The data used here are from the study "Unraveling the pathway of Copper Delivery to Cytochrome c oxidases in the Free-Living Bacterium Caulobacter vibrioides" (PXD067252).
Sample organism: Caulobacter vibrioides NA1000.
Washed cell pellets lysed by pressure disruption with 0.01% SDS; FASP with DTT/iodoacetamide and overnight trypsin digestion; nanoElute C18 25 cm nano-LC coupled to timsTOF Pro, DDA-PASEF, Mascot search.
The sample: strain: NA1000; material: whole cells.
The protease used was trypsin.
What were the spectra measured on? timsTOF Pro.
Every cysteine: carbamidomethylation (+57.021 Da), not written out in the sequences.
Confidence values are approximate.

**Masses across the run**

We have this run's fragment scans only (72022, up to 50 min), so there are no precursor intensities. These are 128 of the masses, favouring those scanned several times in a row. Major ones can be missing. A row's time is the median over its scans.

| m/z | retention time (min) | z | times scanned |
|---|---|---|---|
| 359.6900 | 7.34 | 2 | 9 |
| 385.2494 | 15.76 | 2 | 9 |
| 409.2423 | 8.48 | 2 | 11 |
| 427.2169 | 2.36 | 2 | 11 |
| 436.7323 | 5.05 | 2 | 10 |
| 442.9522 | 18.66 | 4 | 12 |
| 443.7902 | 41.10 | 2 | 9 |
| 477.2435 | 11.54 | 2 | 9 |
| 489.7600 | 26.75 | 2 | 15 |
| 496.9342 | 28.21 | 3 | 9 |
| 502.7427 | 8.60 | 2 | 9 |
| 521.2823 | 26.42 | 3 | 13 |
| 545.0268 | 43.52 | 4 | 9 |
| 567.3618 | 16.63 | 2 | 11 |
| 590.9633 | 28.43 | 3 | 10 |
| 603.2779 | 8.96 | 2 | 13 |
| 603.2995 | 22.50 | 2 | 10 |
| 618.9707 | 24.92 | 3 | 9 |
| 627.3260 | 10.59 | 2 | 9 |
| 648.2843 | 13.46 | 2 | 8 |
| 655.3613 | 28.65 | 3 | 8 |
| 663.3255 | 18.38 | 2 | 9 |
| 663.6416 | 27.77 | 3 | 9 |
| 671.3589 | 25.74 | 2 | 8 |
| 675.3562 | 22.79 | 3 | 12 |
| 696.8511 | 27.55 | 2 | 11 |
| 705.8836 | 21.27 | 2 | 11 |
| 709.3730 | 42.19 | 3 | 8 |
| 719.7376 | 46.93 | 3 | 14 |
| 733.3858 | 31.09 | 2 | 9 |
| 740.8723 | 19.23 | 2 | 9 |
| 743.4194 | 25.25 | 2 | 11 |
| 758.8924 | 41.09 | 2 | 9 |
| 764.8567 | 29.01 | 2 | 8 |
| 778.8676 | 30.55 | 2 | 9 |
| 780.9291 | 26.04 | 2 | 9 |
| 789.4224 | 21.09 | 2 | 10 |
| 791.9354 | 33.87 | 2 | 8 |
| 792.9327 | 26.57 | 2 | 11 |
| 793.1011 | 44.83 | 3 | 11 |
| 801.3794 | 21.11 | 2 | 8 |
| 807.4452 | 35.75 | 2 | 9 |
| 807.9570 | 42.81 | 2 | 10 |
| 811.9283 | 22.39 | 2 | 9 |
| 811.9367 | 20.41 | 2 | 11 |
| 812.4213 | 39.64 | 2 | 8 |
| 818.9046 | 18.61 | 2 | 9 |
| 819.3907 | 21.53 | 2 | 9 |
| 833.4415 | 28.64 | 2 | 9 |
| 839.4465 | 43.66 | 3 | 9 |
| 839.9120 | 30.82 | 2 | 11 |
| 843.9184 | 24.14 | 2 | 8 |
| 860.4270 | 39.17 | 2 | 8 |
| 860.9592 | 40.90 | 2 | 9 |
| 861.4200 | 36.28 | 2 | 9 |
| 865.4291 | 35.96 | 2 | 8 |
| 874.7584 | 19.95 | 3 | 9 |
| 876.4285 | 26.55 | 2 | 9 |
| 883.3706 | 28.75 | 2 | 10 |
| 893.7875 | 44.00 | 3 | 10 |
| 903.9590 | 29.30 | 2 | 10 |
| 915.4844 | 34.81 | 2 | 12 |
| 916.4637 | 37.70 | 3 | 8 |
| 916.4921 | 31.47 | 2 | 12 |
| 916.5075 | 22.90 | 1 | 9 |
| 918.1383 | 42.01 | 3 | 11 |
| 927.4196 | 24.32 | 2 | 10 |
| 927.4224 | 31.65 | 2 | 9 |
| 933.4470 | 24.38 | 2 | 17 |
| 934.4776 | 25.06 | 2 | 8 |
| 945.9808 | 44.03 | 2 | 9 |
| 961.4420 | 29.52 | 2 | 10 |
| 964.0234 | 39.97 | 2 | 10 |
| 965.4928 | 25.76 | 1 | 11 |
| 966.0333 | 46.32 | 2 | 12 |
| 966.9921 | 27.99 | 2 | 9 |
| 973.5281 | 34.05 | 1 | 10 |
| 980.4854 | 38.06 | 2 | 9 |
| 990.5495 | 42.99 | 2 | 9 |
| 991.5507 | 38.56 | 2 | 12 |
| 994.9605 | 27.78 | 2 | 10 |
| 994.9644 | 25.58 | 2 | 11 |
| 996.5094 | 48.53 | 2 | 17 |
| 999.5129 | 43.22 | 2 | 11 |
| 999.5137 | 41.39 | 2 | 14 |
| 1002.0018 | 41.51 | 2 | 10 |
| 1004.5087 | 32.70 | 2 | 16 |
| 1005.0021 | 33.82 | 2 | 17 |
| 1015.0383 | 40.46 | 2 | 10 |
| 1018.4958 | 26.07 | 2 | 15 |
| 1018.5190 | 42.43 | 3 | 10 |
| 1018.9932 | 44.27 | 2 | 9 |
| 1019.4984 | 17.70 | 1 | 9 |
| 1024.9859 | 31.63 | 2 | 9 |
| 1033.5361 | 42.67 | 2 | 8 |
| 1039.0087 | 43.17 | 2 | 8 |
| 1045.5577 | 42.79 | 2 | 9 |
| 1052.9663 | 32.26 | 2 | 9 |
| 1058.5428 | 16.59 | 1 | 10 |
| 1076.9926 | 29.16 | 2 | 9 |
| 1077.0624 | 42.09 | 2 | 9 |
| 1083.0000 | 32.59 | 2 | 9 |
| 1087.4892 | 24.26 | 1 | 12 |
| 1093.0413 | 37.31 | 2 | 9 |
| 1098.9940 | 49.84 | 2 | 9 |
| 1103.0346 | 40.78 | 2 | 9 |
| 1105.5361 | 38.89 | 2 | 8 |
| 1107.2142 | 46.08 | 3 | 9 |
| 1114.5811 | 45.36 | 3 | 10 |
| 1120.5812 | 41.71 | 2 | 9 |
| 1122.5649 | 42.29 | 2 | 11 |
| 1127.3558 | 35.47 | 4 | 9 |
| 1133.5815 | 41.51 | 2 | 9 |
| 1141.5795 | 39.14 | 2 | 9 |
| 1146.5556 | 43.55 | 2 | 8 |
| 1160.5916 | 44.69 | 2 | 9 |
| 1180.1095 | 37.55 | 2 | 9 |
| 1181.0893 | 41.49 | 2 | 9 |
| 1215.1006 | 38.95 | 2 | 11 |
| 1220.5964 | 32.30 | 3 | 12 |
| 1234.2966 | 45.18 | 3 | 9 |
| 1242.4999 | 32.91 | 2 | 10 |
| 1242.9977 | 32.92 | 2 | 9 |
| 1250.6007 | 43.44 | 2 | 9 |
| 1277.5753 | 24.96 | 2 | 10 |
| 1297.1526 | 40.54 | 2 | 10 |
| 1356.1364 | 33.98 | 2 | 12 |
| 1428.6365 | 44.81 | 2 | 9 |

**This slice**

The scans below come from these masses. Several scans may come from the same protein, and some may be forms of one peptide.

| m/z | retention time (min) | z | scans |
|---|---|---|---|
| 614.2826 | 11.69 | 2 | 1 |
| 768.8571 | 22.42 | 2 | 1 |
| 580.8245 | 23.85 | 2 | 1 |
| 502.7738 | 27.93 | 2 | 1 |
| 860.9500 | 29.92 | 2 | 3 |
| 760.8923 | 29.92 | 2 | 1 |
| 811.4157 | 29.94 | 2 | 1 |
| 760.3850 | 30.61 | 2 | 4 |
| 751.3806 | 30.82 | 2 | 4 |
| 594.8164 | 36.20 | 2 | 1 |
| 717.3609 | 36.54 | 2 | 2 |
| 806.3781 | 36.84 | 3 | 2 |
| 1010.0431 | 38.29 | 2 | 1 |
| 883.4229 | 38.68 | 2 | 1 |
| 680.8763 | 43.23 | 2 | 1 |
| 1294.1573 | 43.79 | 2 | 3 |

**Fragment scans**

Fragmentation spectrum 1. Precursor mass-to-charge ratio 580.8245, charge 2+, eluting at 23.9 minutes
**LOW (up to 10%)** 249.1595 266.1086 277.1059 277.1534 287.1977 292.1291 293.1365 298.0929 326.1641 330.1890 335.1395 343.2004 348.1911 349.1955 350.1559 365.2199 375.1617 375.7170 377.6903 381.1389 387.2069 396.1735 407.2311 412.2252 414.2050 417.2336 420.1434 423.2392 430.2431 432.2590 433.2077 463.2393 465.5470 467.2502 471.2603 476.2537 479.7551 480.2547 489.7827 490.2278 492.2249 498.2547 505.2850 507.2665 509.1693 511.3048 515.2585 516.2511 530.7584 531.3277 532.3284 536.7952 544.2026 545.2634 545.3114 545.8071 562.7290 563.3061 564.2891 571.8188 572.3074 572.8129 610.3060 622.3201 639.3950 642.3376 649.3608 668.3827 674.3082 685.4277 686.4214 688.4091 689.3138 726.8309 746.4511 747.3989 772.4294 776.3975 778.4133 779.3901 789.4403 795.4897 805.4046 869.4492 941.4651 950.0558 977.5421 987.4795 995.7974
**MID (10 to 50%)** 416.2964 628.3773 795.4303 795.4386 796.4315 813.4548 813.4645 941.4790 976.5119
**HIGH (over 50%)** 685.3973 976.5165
Identified fragments: 416.2964 is y3 +LKR, 531.3277 is y4 +D, 628.3773 is y5 +P, 685.3973 is y6 +G, 343.2004 is y6 2+, 813.4548 is y7 +Q, 407.2311 is y7 2+, 976.5165 is y8 +Y, 545.3114 is y9 2+ +L, 348.1911 is b3 +ALY, 476.2537 is b4 +Q, 795.4386 is y7-H2O, 796.4315 is y7-NH3, 479.7551 is y8-H2O 2+, 480.2547 is y8-NH3 2+, 536.7952 is y9-NH3 2+, 515.2585 is b5-H2O, 516.2511 is b5-NH3, 571.8188 is p-H2O 2+, 572.3074 is p-NH3 2+, 249.1595 is int. LY-CO, 277.1534 is int. LY, 292.1291 is int. YQ
Peptide matches:
1) ALYQGPDLKR (99%)

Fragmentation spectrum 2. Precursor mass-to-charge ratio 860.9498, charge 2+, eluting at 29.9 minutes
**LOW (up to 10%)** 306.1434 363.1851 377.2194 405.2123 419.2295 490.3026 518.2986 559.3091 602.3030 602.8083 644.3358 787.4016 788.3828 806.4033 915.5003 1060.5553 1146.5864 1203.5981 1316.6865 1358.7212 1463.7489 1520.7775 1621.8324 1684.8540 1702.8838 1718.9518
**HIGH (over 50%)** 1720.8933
Identified fragments: 363.1851 is y3 +SEK, 559.3091 is y5 +PV, 787.4016 is y7 +PM, 915.5003 is y8 +K, 1146.5864 is y11 +SGS, 1203.5981 is y12 +G, 602.3030 is y12 2+, 1316.6865 is y13 +L, 1463.7489 is y14 +F, 1520.7775 is y15 +G, 1621.8324 is y16 +T, 405.2123 is b4, 518.2986 is b5 +L, 806.4033 is b9, 1358.7212 is b14, 644.3358 is b7-H2O, 788.3828 is b9-H2O, 377.2194 is a4, 490.3026 is a5, 1720.8933 is p, 306.1434 is int. TGF, 419.2295 is int. TGFL, 602.8083 is y12 2+ M+1
Peptide matches:
1) VTGFLGSGSKPMPVSEK (99%)

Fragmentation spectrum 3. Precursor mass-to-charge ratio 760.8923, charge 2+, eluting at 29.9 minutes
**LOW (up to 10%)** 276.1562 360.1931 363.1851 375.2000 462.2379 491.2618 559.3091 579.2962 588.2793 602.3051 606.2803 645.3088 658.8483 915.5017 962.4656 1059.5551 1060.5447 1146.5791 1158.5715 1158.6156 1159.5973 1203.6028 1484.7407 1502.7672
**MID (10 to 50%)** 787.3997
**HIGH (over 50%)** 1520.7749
Compared with scan 2, this peptide measures about 200.12 Da lighter. The peaks in common include scan 2's y3, y5, y7, y8, y11, y12 and y12 2+. Moved by the same mass: scan 2's b9 to 606.2803 (b7 here), b14 to 1158.6156 (b12 here).
Identified fragments: 276.1562 is y2 +EK, 363.1851 is y3 +S, 559.3091 is y5 +PV, 787.3997 is y7 +PM, 915.5017 is y8 +K, 1059.5551 is y10 +GS, 1146.5791 is y11 +S, 1203.6028 is y12 +G, 602.3051 is y12 2+, 658.8483 is y13 2+ +L, 375.2000 is b4, 462.2379 is b5 +S, 606.2803 is b7 +GS, 962.4656 is b10 +KPM, 1158.6156 is b12 +PV, 588.2793 is b7-H2O, 1520.7749 is p
Peptide matches:
1) GFLGSGSKPMPVSEK (99%)

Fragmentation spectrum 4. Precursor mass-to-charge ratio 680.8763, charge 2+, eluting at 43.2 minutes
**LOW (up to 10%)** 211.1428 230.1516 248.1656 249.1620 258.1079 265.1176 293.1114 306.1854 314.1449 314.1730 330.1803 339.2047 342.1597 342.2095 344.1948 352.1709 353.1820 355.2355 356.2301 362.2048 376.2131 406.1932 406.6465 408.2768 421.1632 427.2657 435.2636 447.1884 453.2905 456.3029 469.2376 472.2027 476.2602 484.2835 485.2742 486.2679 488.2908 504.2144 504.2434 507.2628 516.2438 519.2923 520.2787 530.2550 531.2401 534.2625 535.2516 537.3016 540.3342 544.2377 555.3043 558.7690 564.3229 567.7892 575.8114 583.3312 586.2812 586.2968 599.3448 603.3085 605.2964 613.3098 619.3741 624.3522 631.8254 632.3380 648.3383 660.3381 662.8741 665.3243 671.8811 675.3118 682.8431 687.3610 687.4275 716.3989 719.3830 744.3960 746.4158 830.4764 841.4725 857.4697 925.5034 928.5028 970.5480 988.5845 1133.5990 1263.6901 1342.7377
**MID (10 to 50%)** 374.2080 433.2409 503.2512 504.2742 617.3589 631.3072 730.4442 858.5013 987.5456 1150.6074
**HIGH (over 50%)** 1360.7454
Identified fragments: 376.2131 is y3 +TKQ, 504.2742 is y4 +Q, 617.3589 is y5 +L, 744.3960 is b7, 857.4697 is b8 +L, 486.2679 is y4-H2O, 599.3448 is y5-H2O, 687.3610 is y6-NH3, 928.5028 is y8-NH3, 564.3229 is y10-NH3 2+, 1360.7454 is p
Peptide matches:
1) ESAKLQSLQTKQ (75%)
2) other (25%)

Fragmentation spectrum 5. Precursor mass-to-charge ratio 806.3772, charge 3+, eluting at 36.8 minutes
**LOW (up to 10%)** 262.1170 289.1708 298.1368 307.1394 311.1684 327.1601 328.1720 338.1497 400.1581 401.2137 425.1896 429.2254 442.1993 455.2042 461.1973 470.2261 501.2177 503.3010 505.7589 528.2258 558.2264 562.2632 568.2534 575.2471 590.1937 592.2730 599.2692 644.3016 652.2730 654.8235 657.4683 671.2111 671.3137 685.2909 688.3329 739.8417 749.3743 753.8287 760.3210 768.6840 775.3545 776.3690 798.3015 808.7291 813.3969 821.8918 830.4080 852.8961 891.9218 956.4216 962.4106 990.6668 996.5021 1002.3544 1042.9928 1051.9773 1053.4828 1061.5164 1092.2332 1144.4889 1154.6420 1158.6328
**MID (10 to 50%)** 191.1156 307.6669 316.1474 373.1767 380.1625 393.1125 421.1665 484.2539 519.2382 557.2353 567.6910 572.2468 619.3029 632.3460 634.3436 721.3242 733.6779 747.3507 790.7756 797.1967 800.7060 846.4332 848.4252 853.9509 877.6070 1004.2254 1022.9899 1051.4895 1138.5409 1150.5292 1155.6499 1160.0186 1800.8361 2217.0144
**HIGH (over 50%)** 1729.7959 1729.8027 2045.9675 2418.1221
Identified fragments: 503.3010 is y4, 632.3460 is y5 +E, 747.3507 is y6 +D, 846.4332 is y7 +V, 1138.5409 is y9 +EY, 619.3029 is y10 2+ +V, 821.8918 is y14 2+, 1729.8027 is y15 +S, 1800.8361 is y16 +A, 1022.9899 is y18 2+ +PF, 1051.4895 is y19 2+ +G, 2217.0144 is y20 +D, 316.1474 is b3 +VTD, 373.1767 is b4 +G, 470.2261 is b5 +P, 688.3329 is b7 +FA, 775.3545 is b8 +S, 307.6669 is y5-H2O 2+, 739.8417 is y13-NH3 2+, 891.9218 is y16-H2O 2+, 1042.9928 is y19-NH3 2+, 1150.5292 is y21-H2O 2+, 298.1368 is b3-H2O, 800.7060 is p-NH3 3+
Peptide matches:
1) VTDGPFASFNGSVEYVDEEKAR (99%)

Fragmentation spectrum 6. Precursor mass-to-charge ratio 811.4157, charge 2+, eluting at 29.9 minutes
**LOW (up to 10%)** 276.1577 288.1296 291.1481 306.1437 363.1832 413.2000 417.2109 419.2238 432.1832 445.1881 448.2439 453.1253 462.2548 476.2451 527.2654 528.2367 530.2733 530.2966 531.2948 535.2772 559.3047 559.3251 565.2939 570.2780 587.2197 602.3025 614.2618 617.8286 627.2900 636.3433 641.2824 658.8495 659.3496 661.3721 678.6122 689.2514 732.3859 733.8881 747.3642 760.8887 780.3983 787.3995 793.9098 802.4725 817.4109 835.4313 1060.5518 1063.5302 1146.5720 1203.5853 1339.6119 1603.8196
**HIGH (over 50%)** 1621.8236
Compared with scan 2, the neutral mass is about 99.07 Da lighter. Shared peaks include scan 2's y3, y5, y7, y11, y12 and y12 2+. Moved by the same mass: scan 2's b4 to 306.1437 (b3 here), b5 to 419.2238 (b4 here).
Identified fragments: 276.1577 is y2 +EK, 363.1832 is y3 +S, 462.2548 is y4 +V, 559.3047 is y5 +P, 787.3995 is y7 +PM, 530.2733 is y10 2+ +GSK, 1146.5720 is y11 +S, 1203.5853 is y12 +G, 602.3025 is y12 2+, 658.8495 is y13 2+ +L, 732.3859 is y14 2+ +F, 760.8887 is y15 2+ +G, 306.1437 is b3 +TGF, 419.2238 is b4 +L, 476.2451 is b5 +G, 835.4313 is b9, 1063.5302 is b11 +PM, 288.1296 is b3-H2O, 817.4109 is b9-H2O, 1621.8236 is p, 413.2000 is int. PVSE, 659.3496 is y13 2+ M+1
Peptide matches:
1) TGFLGSGSKPMPVSEK (99%)

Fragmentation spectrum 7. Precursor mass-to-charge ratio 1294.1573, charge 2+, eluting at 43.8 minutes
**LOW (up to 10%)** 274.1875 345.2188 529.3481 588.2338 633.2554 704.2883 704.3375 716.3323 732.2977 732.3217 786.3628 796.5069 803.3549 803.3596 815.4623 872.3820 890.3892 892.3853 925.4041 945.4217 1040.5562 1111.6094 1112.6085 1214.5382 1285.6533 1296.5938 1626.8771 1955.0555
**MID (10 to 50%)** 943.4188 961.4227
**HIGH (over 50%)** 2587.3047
Identified fragments: 274.1875 is y2 +VR, 345.2188 is y3 +A, 529.3481 is y5 +LA, 796.5069 is y8 +PAV, 1040.5562 is y10 +DE, 1111.6094 is y11 +A, 1626.8771 is y16, 1955.0555 is y20, 633.2554 is b6, 732.3217 is b7 +V, 803.3596 is b8 +A, 890.3892 is b9 +S, 961.4227 is b10 +A, 872.3820 is b9-H2O, 943.4188 is b10-H2O, 1285.6533 is p-NH3 2+, 2587.3047 is p, 1112.6085 is y11 M+1
Peptide matches:
1) ASEDMVVASAPGVVYADEPAVLAAVR (90%)

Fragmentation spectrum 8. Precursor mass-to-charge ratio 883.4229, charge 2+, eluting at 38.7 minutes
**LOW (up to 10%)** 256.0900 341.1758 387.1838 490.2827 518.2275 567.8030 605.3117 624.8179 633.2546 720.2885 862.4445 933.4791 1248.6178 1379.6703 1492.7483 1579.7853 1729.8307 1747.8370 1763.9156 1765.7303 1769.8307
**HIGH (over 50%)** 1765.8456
Identified fragments: 490.2827 is y4, 605.3117 is y5 +D, 862.4445 is y7 +EK, 933.4791 is y8 +A, 1248.6178 is y11 +DSL, 624.8179 is y11 2+, 1379.6703 is y12 +M, 1492.7483 is y13 +L, 1579.7853 is y14 +S, 387.1838 is b4, 518.2275 is b5 +M, 633.2546 is b6 +D, 720.2885 is b7 +S, 256.0900 is b3-H2O, 1765.8456 is p
Peptide matches:
1) DASLMDSLAEKDALMR (99%)

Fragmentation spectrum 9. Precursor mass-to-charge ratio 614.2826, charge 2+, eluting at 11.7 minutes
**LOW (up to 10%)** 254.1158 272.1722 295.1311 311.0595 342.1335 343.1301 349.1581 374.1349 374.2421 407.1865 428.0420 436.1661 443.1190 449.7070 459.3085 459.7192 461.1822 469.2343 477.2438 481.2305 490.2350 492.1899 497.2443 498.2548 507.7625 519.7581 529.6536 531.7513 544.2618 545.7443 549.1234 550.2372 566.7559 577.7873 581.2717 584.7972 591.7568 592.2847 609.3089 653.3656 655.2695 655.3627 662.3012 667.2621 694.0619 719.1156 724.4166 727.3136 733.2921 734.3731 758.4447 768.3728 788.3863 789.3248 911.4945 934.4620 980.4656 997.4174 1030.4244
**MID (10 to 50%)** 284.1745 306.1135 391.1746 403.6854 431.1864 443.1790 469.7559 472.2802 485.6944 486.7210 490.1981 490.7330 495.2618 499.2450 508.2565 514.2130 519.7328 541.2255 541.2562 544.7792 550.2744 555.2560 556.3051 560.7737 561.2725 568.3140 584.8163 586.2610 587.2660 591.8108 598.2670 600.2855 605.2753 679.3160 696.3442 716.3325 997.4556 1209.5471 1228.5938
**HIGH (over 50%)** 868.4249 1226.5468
Identified fragments: 284.1745 is y2 +HK, 495.2618 is y4 +PN, 609.3089 is y5 +N, 696.3442 is y6 +S, 868.4249 is y8 +TA, 997.4556 is y9 +E, 499.2450 is y9 2+, 461.1822 is b4, 733.2921 is b7 +ASN, 541.2255 is b10 2+ +PNH, 592.2847 is y5-NH3, 679.3160 is y6-NH3, 490.2350 is y9-H2O 2+, 490.7330 is y9-NH3 2+, 541.2562 is y10-NH3 2+, 342.1335 is b3-H2O, 443.1790 is b4-H2O, 514.2130 is b5-H2O, 605.2753 is p-H2O 2+, 349.1581 is int. PNH
Peptide matches:
1) [Acetyl]-STETASNPNHK (99%)

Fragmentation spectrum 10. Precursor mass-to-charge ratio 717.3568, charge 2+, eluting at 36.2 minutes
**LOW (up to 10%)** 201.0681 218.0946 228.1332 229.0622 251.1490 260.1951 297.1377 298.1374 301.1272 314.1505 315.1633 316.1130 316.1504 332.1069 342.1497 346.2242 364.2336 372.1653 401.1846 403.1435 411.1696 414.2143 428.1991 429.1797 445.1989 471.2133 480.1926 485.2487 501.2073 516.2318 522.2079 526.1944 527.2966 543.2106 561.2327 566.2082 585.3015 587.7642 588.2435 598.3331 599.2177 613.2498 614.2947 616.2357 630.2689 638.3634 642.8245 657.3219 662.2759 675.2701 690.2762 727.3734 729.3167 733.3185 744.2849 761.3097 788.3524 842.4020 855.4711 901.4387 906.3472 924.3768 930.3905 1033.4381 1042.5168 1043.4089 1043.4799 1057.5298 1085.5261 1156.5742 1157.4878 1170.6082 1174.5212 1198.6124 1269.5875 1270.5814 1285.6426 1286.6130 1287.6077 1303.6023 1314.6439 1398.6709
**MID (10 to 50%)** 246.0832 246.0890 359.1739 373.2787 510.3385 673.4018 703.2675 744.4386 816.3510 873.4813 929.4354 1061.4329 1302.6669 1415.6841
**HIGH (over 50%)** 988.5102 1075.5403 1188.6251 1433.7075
Identified fragments: 260.1951 is y2 +IK, 373.2787 is y3 +L, 510.3385 is y4 +H, 673.4018 is y5 +Y, 744.4386 is y6 +A, 873.4813 is y7 +E, 988.5102 is y8 +D, 1075.5403 is y9 +S, 1188.6251 is y10 +L, 1302.6669 is y11 +N, 246.0890 is b2 +MN, 359.1739 is b3 +L, 561.2327 is b5 +SD, 690.2762 is b6 +E, 761.3097 is b7 +A, 924.3768 is b8 +Y, 1061.4329 is b9 +H, 1174.5212 is b10 +L, 587.7642 is b10 2+, 1287.6077 is b11 +I, 855.4711 is y7-H2O, 1057.5298 is y9-H2O, 1170.6082 is y10-H2O, 1285.6426 is y11-NH3, 229.0622 is b2-NH3, 342.1497 is b3-NH3, 428.1991 is b4-H2O, 429.1797 is b4-NH3, 744.2849 is b7-NH3, 1157.4878 is b10-NH3, 1269.5875 is b11-H2O, 1270.5814 is b11-NH3, 218.0946 is a2, 662.2759 is a6, 733.3185 is a7, 1033.4381 is a9, 1433.7075 is p, 228.1332 is int. NL, 251.1490 is int. HL, 298.1374 is int. LSD-H2O, 301.1272 is int. YH, 315.1633 is int. NLS, 316.1130 is int. DEA, 316.1504 is int. LSD, 332.1069 is int. SDE, 364.2336 is int. HLI, 372.1653 is int. AYH, 403.1435 is int. SDEA, 414.2143 is int. YHL, 485.2487 is int. AYHL, 501.2073 is int. EAYH, 527.2966 is int. YHLI
Peptide matches:
1) MNLSDEAYHLIK (99%)

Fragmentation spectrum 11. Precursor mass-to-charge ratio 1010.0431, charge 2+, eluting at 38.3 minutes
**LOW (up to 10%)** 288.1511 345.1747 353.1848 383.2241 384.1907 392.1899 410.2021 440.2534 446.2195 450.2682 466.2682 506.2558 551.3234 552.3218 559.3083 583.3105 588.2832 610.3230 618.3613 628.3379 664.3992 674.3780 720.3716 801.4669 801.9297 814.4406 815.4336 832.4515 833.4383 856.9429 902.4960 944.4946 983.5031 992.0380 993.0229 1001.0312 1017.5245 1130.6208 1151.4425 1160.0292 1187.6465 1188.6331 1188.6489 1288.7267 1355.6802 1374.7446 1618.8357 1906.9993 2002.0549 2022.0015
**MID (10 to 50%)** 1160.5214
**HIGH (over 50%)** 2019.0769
Identified fragments: 450.2682 is y4, 551.3234 is y5 +T, 664.3992 is y6 +L, 801.4669 is y7 +H, 902.4960 is y8 +T, 1017.5245 is y9 +D, 1130.6208 is y10 +L, 1187.6465 is y11 +G, 1618.8357 is y16, 288.1511 is b3 +LSS, 559.3083 is b6 +LGT, 832.4515 is b9 +SSV, 1355.6802 is b14, 944.4946 is y19-H2O 2+, 383.2241 is b4-H2O, 440.2534 is b5-H2O, 628.3379 is b7-H2O, 814.4406 is b9-H2O, 1001.0312 is p-H2O 2+, 2019.0769 is p, 1188.6489 is y11 M+1
Peptide matches:
1) LSSLGTSSVGLDTHLTFVGK (99%)

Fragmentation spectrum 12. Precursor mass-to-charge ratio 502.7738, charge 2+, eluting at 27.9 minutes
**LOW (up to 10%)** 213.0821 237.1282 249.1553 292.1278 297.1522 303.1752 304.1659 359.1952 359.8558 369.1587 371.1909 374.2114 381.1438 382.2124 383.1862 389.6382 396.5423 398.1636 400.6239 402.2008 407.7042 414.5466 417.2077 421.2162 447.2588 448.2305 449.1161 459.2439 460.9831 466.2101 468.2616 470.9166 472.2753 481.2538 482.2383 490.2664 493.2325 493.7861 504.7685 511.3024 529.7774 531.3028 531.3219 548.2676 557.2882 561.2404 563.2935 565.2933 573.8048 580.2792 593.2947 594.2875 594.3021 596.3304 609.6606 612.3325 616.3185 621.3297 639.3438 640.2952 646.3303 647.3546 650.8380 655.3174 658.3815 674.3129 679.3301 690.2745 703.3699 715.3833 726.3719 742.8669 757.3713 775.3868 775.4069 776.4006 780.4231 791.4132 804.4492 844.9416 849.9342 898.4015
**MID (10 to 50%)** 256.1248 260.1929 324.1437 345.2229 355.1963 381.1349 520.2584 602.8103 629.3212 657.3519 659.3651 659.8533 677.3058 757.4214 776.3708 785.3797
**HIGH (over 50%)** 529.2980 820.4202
Relative to scan 1, the neutral mass is about 156.10 Da lighter. Shifted by that mass: scan 1's y3 to 260.1929 (y2 here), y5 to 472.2753 (y4 here), y6 to 529.2980 (y5 here), y7 to 657.3519 (y6 here), y8 to 820.4202 (y7 here).
Identified fragments: 260.1929 is y2 +LK, 472.2753 is y4 +PD, 529.2980 is y5 +G, 657.3519 is y6 +Q, 820.4202 is y7 +Y, 639.3438 is y6-H2O, 402.2008 is y7-NH3 2+, 398.1636 is int. QGPD
Peptide matches:
1) ALYQGPDLK (99%)

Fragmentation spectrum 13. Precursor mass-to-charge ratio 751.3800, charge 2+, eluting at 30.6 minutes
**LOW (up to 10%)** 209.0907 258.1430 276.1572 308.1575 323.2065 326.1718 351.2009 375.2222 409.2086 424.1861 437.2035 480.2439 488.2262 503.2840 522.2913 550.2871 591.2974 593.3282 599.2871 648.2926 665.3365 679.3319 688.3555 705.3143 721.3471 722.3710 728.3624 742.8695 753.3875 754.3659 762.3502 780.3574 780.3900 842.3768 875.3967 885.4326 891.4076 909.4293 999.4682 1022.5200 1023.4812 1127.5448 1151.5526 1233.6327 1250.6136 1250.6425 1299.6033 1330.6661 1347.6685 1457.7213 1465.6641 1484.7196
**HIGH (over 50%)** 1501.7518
Identified fragments: 276.1572 is y2 +EK, 375.2222 is y3 +V, 503.2840 is y4 +Q, 780.3900 is y6 +YN, 909.4293 is y7 +E, 1022.5200 is y8 +L, 1151.5526 is y9 +E, 1250.6136 is y10 +V, 1347.6685 is y11 +P, 351.2009 is b4, 480.2439 is b5 +E, 593.3282 is b6 +L, 722.3710 is b7 +E, 885.4326 is b8 +Y, 999.4682 is b9 +N, 1127.5448 is b10 +Q, 258.1430 is y2-H2O, 891.4076 is y7-H2O, 1330.6661 is y11-NH3, 665.3365 is y11-H2O 2+, 323.2065 is a4, 742.8695 is p-NH3 2+, 1501.7518 is p, 308.1575 is int. PVE-H2O, 326.1718 is int. PVE, 409.2086 is int. T[Dehydrated]PVE
Peptide matches:
1) AT[Dehydrated]PVELEYNQVEK (85%)
2) other (15%)

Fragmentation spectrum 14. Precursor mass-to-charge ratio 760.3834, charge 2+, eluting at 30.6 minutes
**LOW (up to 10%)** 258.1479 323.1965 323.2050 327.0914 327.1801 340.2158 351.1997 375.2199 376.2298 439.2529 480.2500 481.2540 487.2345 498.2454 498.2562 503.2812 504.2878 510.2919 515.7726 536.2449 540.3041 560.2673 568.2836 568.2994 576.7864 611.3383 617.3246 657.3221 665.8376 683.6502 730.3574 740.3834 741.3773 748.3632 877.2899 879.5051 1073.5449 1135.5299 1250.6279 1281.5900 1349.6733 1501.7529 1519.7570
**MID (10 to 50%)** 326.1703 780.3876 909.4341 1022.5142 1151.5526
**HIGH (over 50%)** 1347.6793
Against scan 13, the neutral mass is about 18.01 Da heavier. Shared peaks include that scan's y3, y4, y6, y7, y8, y9, y10 and y11. Moved by the same mass: scan 13's b5 to 498.2562, b6 to 611.3383, b7 to 740.3834.
Identified fragments: 375.2199 is y3 +VEK, 503.2812 is y4 +Q, 617.3246 is y5 +N, 780.3876 is y6 +Y, 909.4341 is y7 +E, 1022.5142 is y8 +L, 1151.5526 is y9 +E, 1250.6279 is y10 +V, 1347.6793 is y11 +P, 498.2562 is b5, 611.3383 is b6 +L, 740.3834 is b7 +E, 258.1479 is y2-H2O, 351.1997 is b4-H2O, 480.2500 is b5-H2O, 1519.7570 is p, 326.1703 is int. PVE, 439.2529 is int. PVEL, 568.2994 is int. PVELE
Peptide matches:
1) ATPVELEYNQVEK (99%)

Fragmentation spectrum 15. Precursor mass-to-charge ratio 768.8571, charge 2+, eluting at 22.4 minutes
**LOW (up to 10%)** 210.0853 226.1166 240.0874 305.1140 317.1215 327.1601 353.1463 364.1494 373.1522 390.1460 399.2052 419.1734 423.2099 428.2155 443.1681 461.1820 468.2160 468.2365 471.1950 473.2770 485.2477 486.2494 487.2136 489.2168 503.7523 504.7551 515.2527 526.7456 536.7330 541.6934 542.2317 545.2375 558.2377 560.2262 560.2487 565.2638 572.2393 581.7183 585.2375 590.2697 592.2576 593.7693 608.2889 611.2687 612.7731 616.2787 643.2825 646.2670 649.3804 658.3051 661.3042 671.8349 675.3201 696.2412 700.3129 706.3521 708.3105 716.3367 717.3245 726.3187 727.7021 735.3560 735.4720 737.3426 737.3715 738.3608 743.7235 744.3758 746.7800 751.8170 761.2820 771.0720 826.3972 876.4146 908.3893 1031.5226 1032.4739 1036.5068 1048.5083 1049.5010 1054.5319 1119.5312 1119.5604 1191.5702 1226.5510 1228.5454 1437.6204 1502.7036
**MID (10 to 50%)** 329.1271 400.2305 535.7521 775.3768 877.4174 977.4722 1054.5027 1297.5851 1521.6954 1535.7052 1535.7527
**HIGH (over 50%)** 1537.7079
Identified fragments: 400.2305 is y3 +PQR, 515.2527 is y4 +D, 775.3768 is y6 +PY, 876.4146 is y7 +T, 977.4722 is y8 +T, 1048.5083 is y9 +A, 1119.5312 is y10 +A, 1437.6204 is y13 +SCA, 489.2168 is b5, 560.2487 is b6 +A, 661.3042 is b7 +T, 329.1271 is b3-H2O, 471.1950 is b5-H2O, 542.2317 is b6-H2O, 643.2825 is b7-H2O, 390.1460 is int. SCAA
Peptide matches:
1) VSCAAATTPYDPQR (99%)

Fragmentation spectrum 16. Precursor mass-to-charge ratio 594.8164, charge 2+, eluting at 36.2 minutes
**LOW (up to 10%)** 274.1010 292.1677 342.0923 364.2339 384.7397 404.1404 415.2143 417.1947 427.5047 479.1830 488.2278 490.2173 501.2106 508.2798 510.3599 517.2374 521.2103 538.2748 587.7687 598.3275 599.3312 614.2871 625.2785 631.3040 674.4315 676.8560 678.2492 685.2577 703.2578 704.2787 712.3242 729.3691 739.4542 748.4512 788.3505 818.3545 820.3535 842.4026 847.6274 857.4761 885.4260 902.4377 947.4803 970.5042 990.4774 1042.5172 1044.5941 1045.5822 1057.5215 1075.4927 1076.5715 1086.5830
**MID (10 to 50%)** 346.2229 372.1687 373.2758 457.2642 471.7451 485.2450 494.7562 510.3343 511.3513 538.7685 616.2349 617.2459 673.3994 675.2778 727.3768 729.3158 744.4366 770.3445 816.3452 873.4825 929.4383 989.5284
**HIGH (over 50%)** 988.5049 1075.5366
Against scan 10, the neutral mass is about 245.08 Da lighter. Shared peaks include scan 10's y3, y4, y5, y6, y7, y8 and y9. Moved by the same mass: scan 10's b9 to 816.3452 (b7 here), b10 to 929.4383 (b8 here), b11 to 1042.5172 (b9 here).
Identified fragments: 373.2758 is y3 +LIK, 510.3343 is y4 +H, 673.3994 is y5 +Y, 744.4366 is y6 +A, 873.4825 is y7 +E, 988.5049 is y8 +D, 494.7562 is y8 2+, 1075.5366 is y9 +S, 538.2748 is y9 2+, 816.3452 is b7, 929.4383 is b8 +L, 1042.5172 is b9 +I, 970.5042 is y8-H2O, 1057.5215 is y9-H2O, 788.3505 is a7, 364.2339 is int. HLI, 485.2450 is int. AYHL, 501.2106 is int. EAYH
Peptide matches:
1) LSDEAYHLIK (99%)

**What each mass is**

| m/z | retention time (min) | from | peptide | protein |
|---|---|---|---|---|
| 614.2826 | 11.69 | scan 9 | [Acetyl]-STETASNPNHK | nusG |
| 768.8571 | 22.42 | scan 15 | VSCAAATTPYDPQR | phyK |
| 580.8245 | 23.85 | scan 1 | ALYQGPDLKR | phyK |
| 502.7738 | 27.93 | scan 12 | ALYQGPDLK | phyK |
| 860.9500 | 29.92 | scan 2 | VTGFLGSGSKPMPVSEK | nusG |
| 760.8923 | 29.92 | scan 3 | GFLGSGSKPMPVSEK | nusG |
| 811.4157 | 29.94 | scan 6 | TGFLGSGSKPMPVSEK | nusG |
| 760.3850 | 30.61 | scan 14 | ATPVELEYNQVEK | nusG |
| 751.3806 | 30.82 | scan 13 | AT[Dehydrated]PVELEYNQVEK | nusG |
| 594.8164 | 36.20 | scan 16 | LSDEAYHLIK | nusG |
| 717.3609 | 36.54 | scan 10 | MNLSDEAYHLIK | nusG |
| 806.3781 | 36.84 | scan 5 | VTDGPFASFNGSVEYVDEEKAR | nusG |
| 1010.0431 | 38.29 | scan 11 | LSSLGTSSVGLDTHLTFVGK | fljL |
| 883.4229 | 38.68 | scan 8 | DASLMDSLAEKDALMR | phyK |
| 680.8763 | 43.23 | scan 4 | ESAKLQSLQTKQ (uncertain) | fljL (or a close relative), if the peptide is right |
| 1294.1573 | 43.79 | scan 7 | ASEDMVVASAPGVVYADEPAVLAAVR | phyK |

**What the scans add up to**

- Scans 1, 7, 8, 12 and 15: 5 peptides of histidine kinase (phyK, A0A0H3CDH4). These scans cover residues 113-126, 137-162, 352-367 and 416-425 of its 567 residues.
- Scans 2, 3, 5, 6, 9, 10, 13, 14 and 16: 8 peptides of Transcription termination/antitermination protein NusG (nusG, A0A0H3CCY8). These scans cover residues 2-12, 77-88, 93-109, 139-160 and 171-183 of its 185 residues.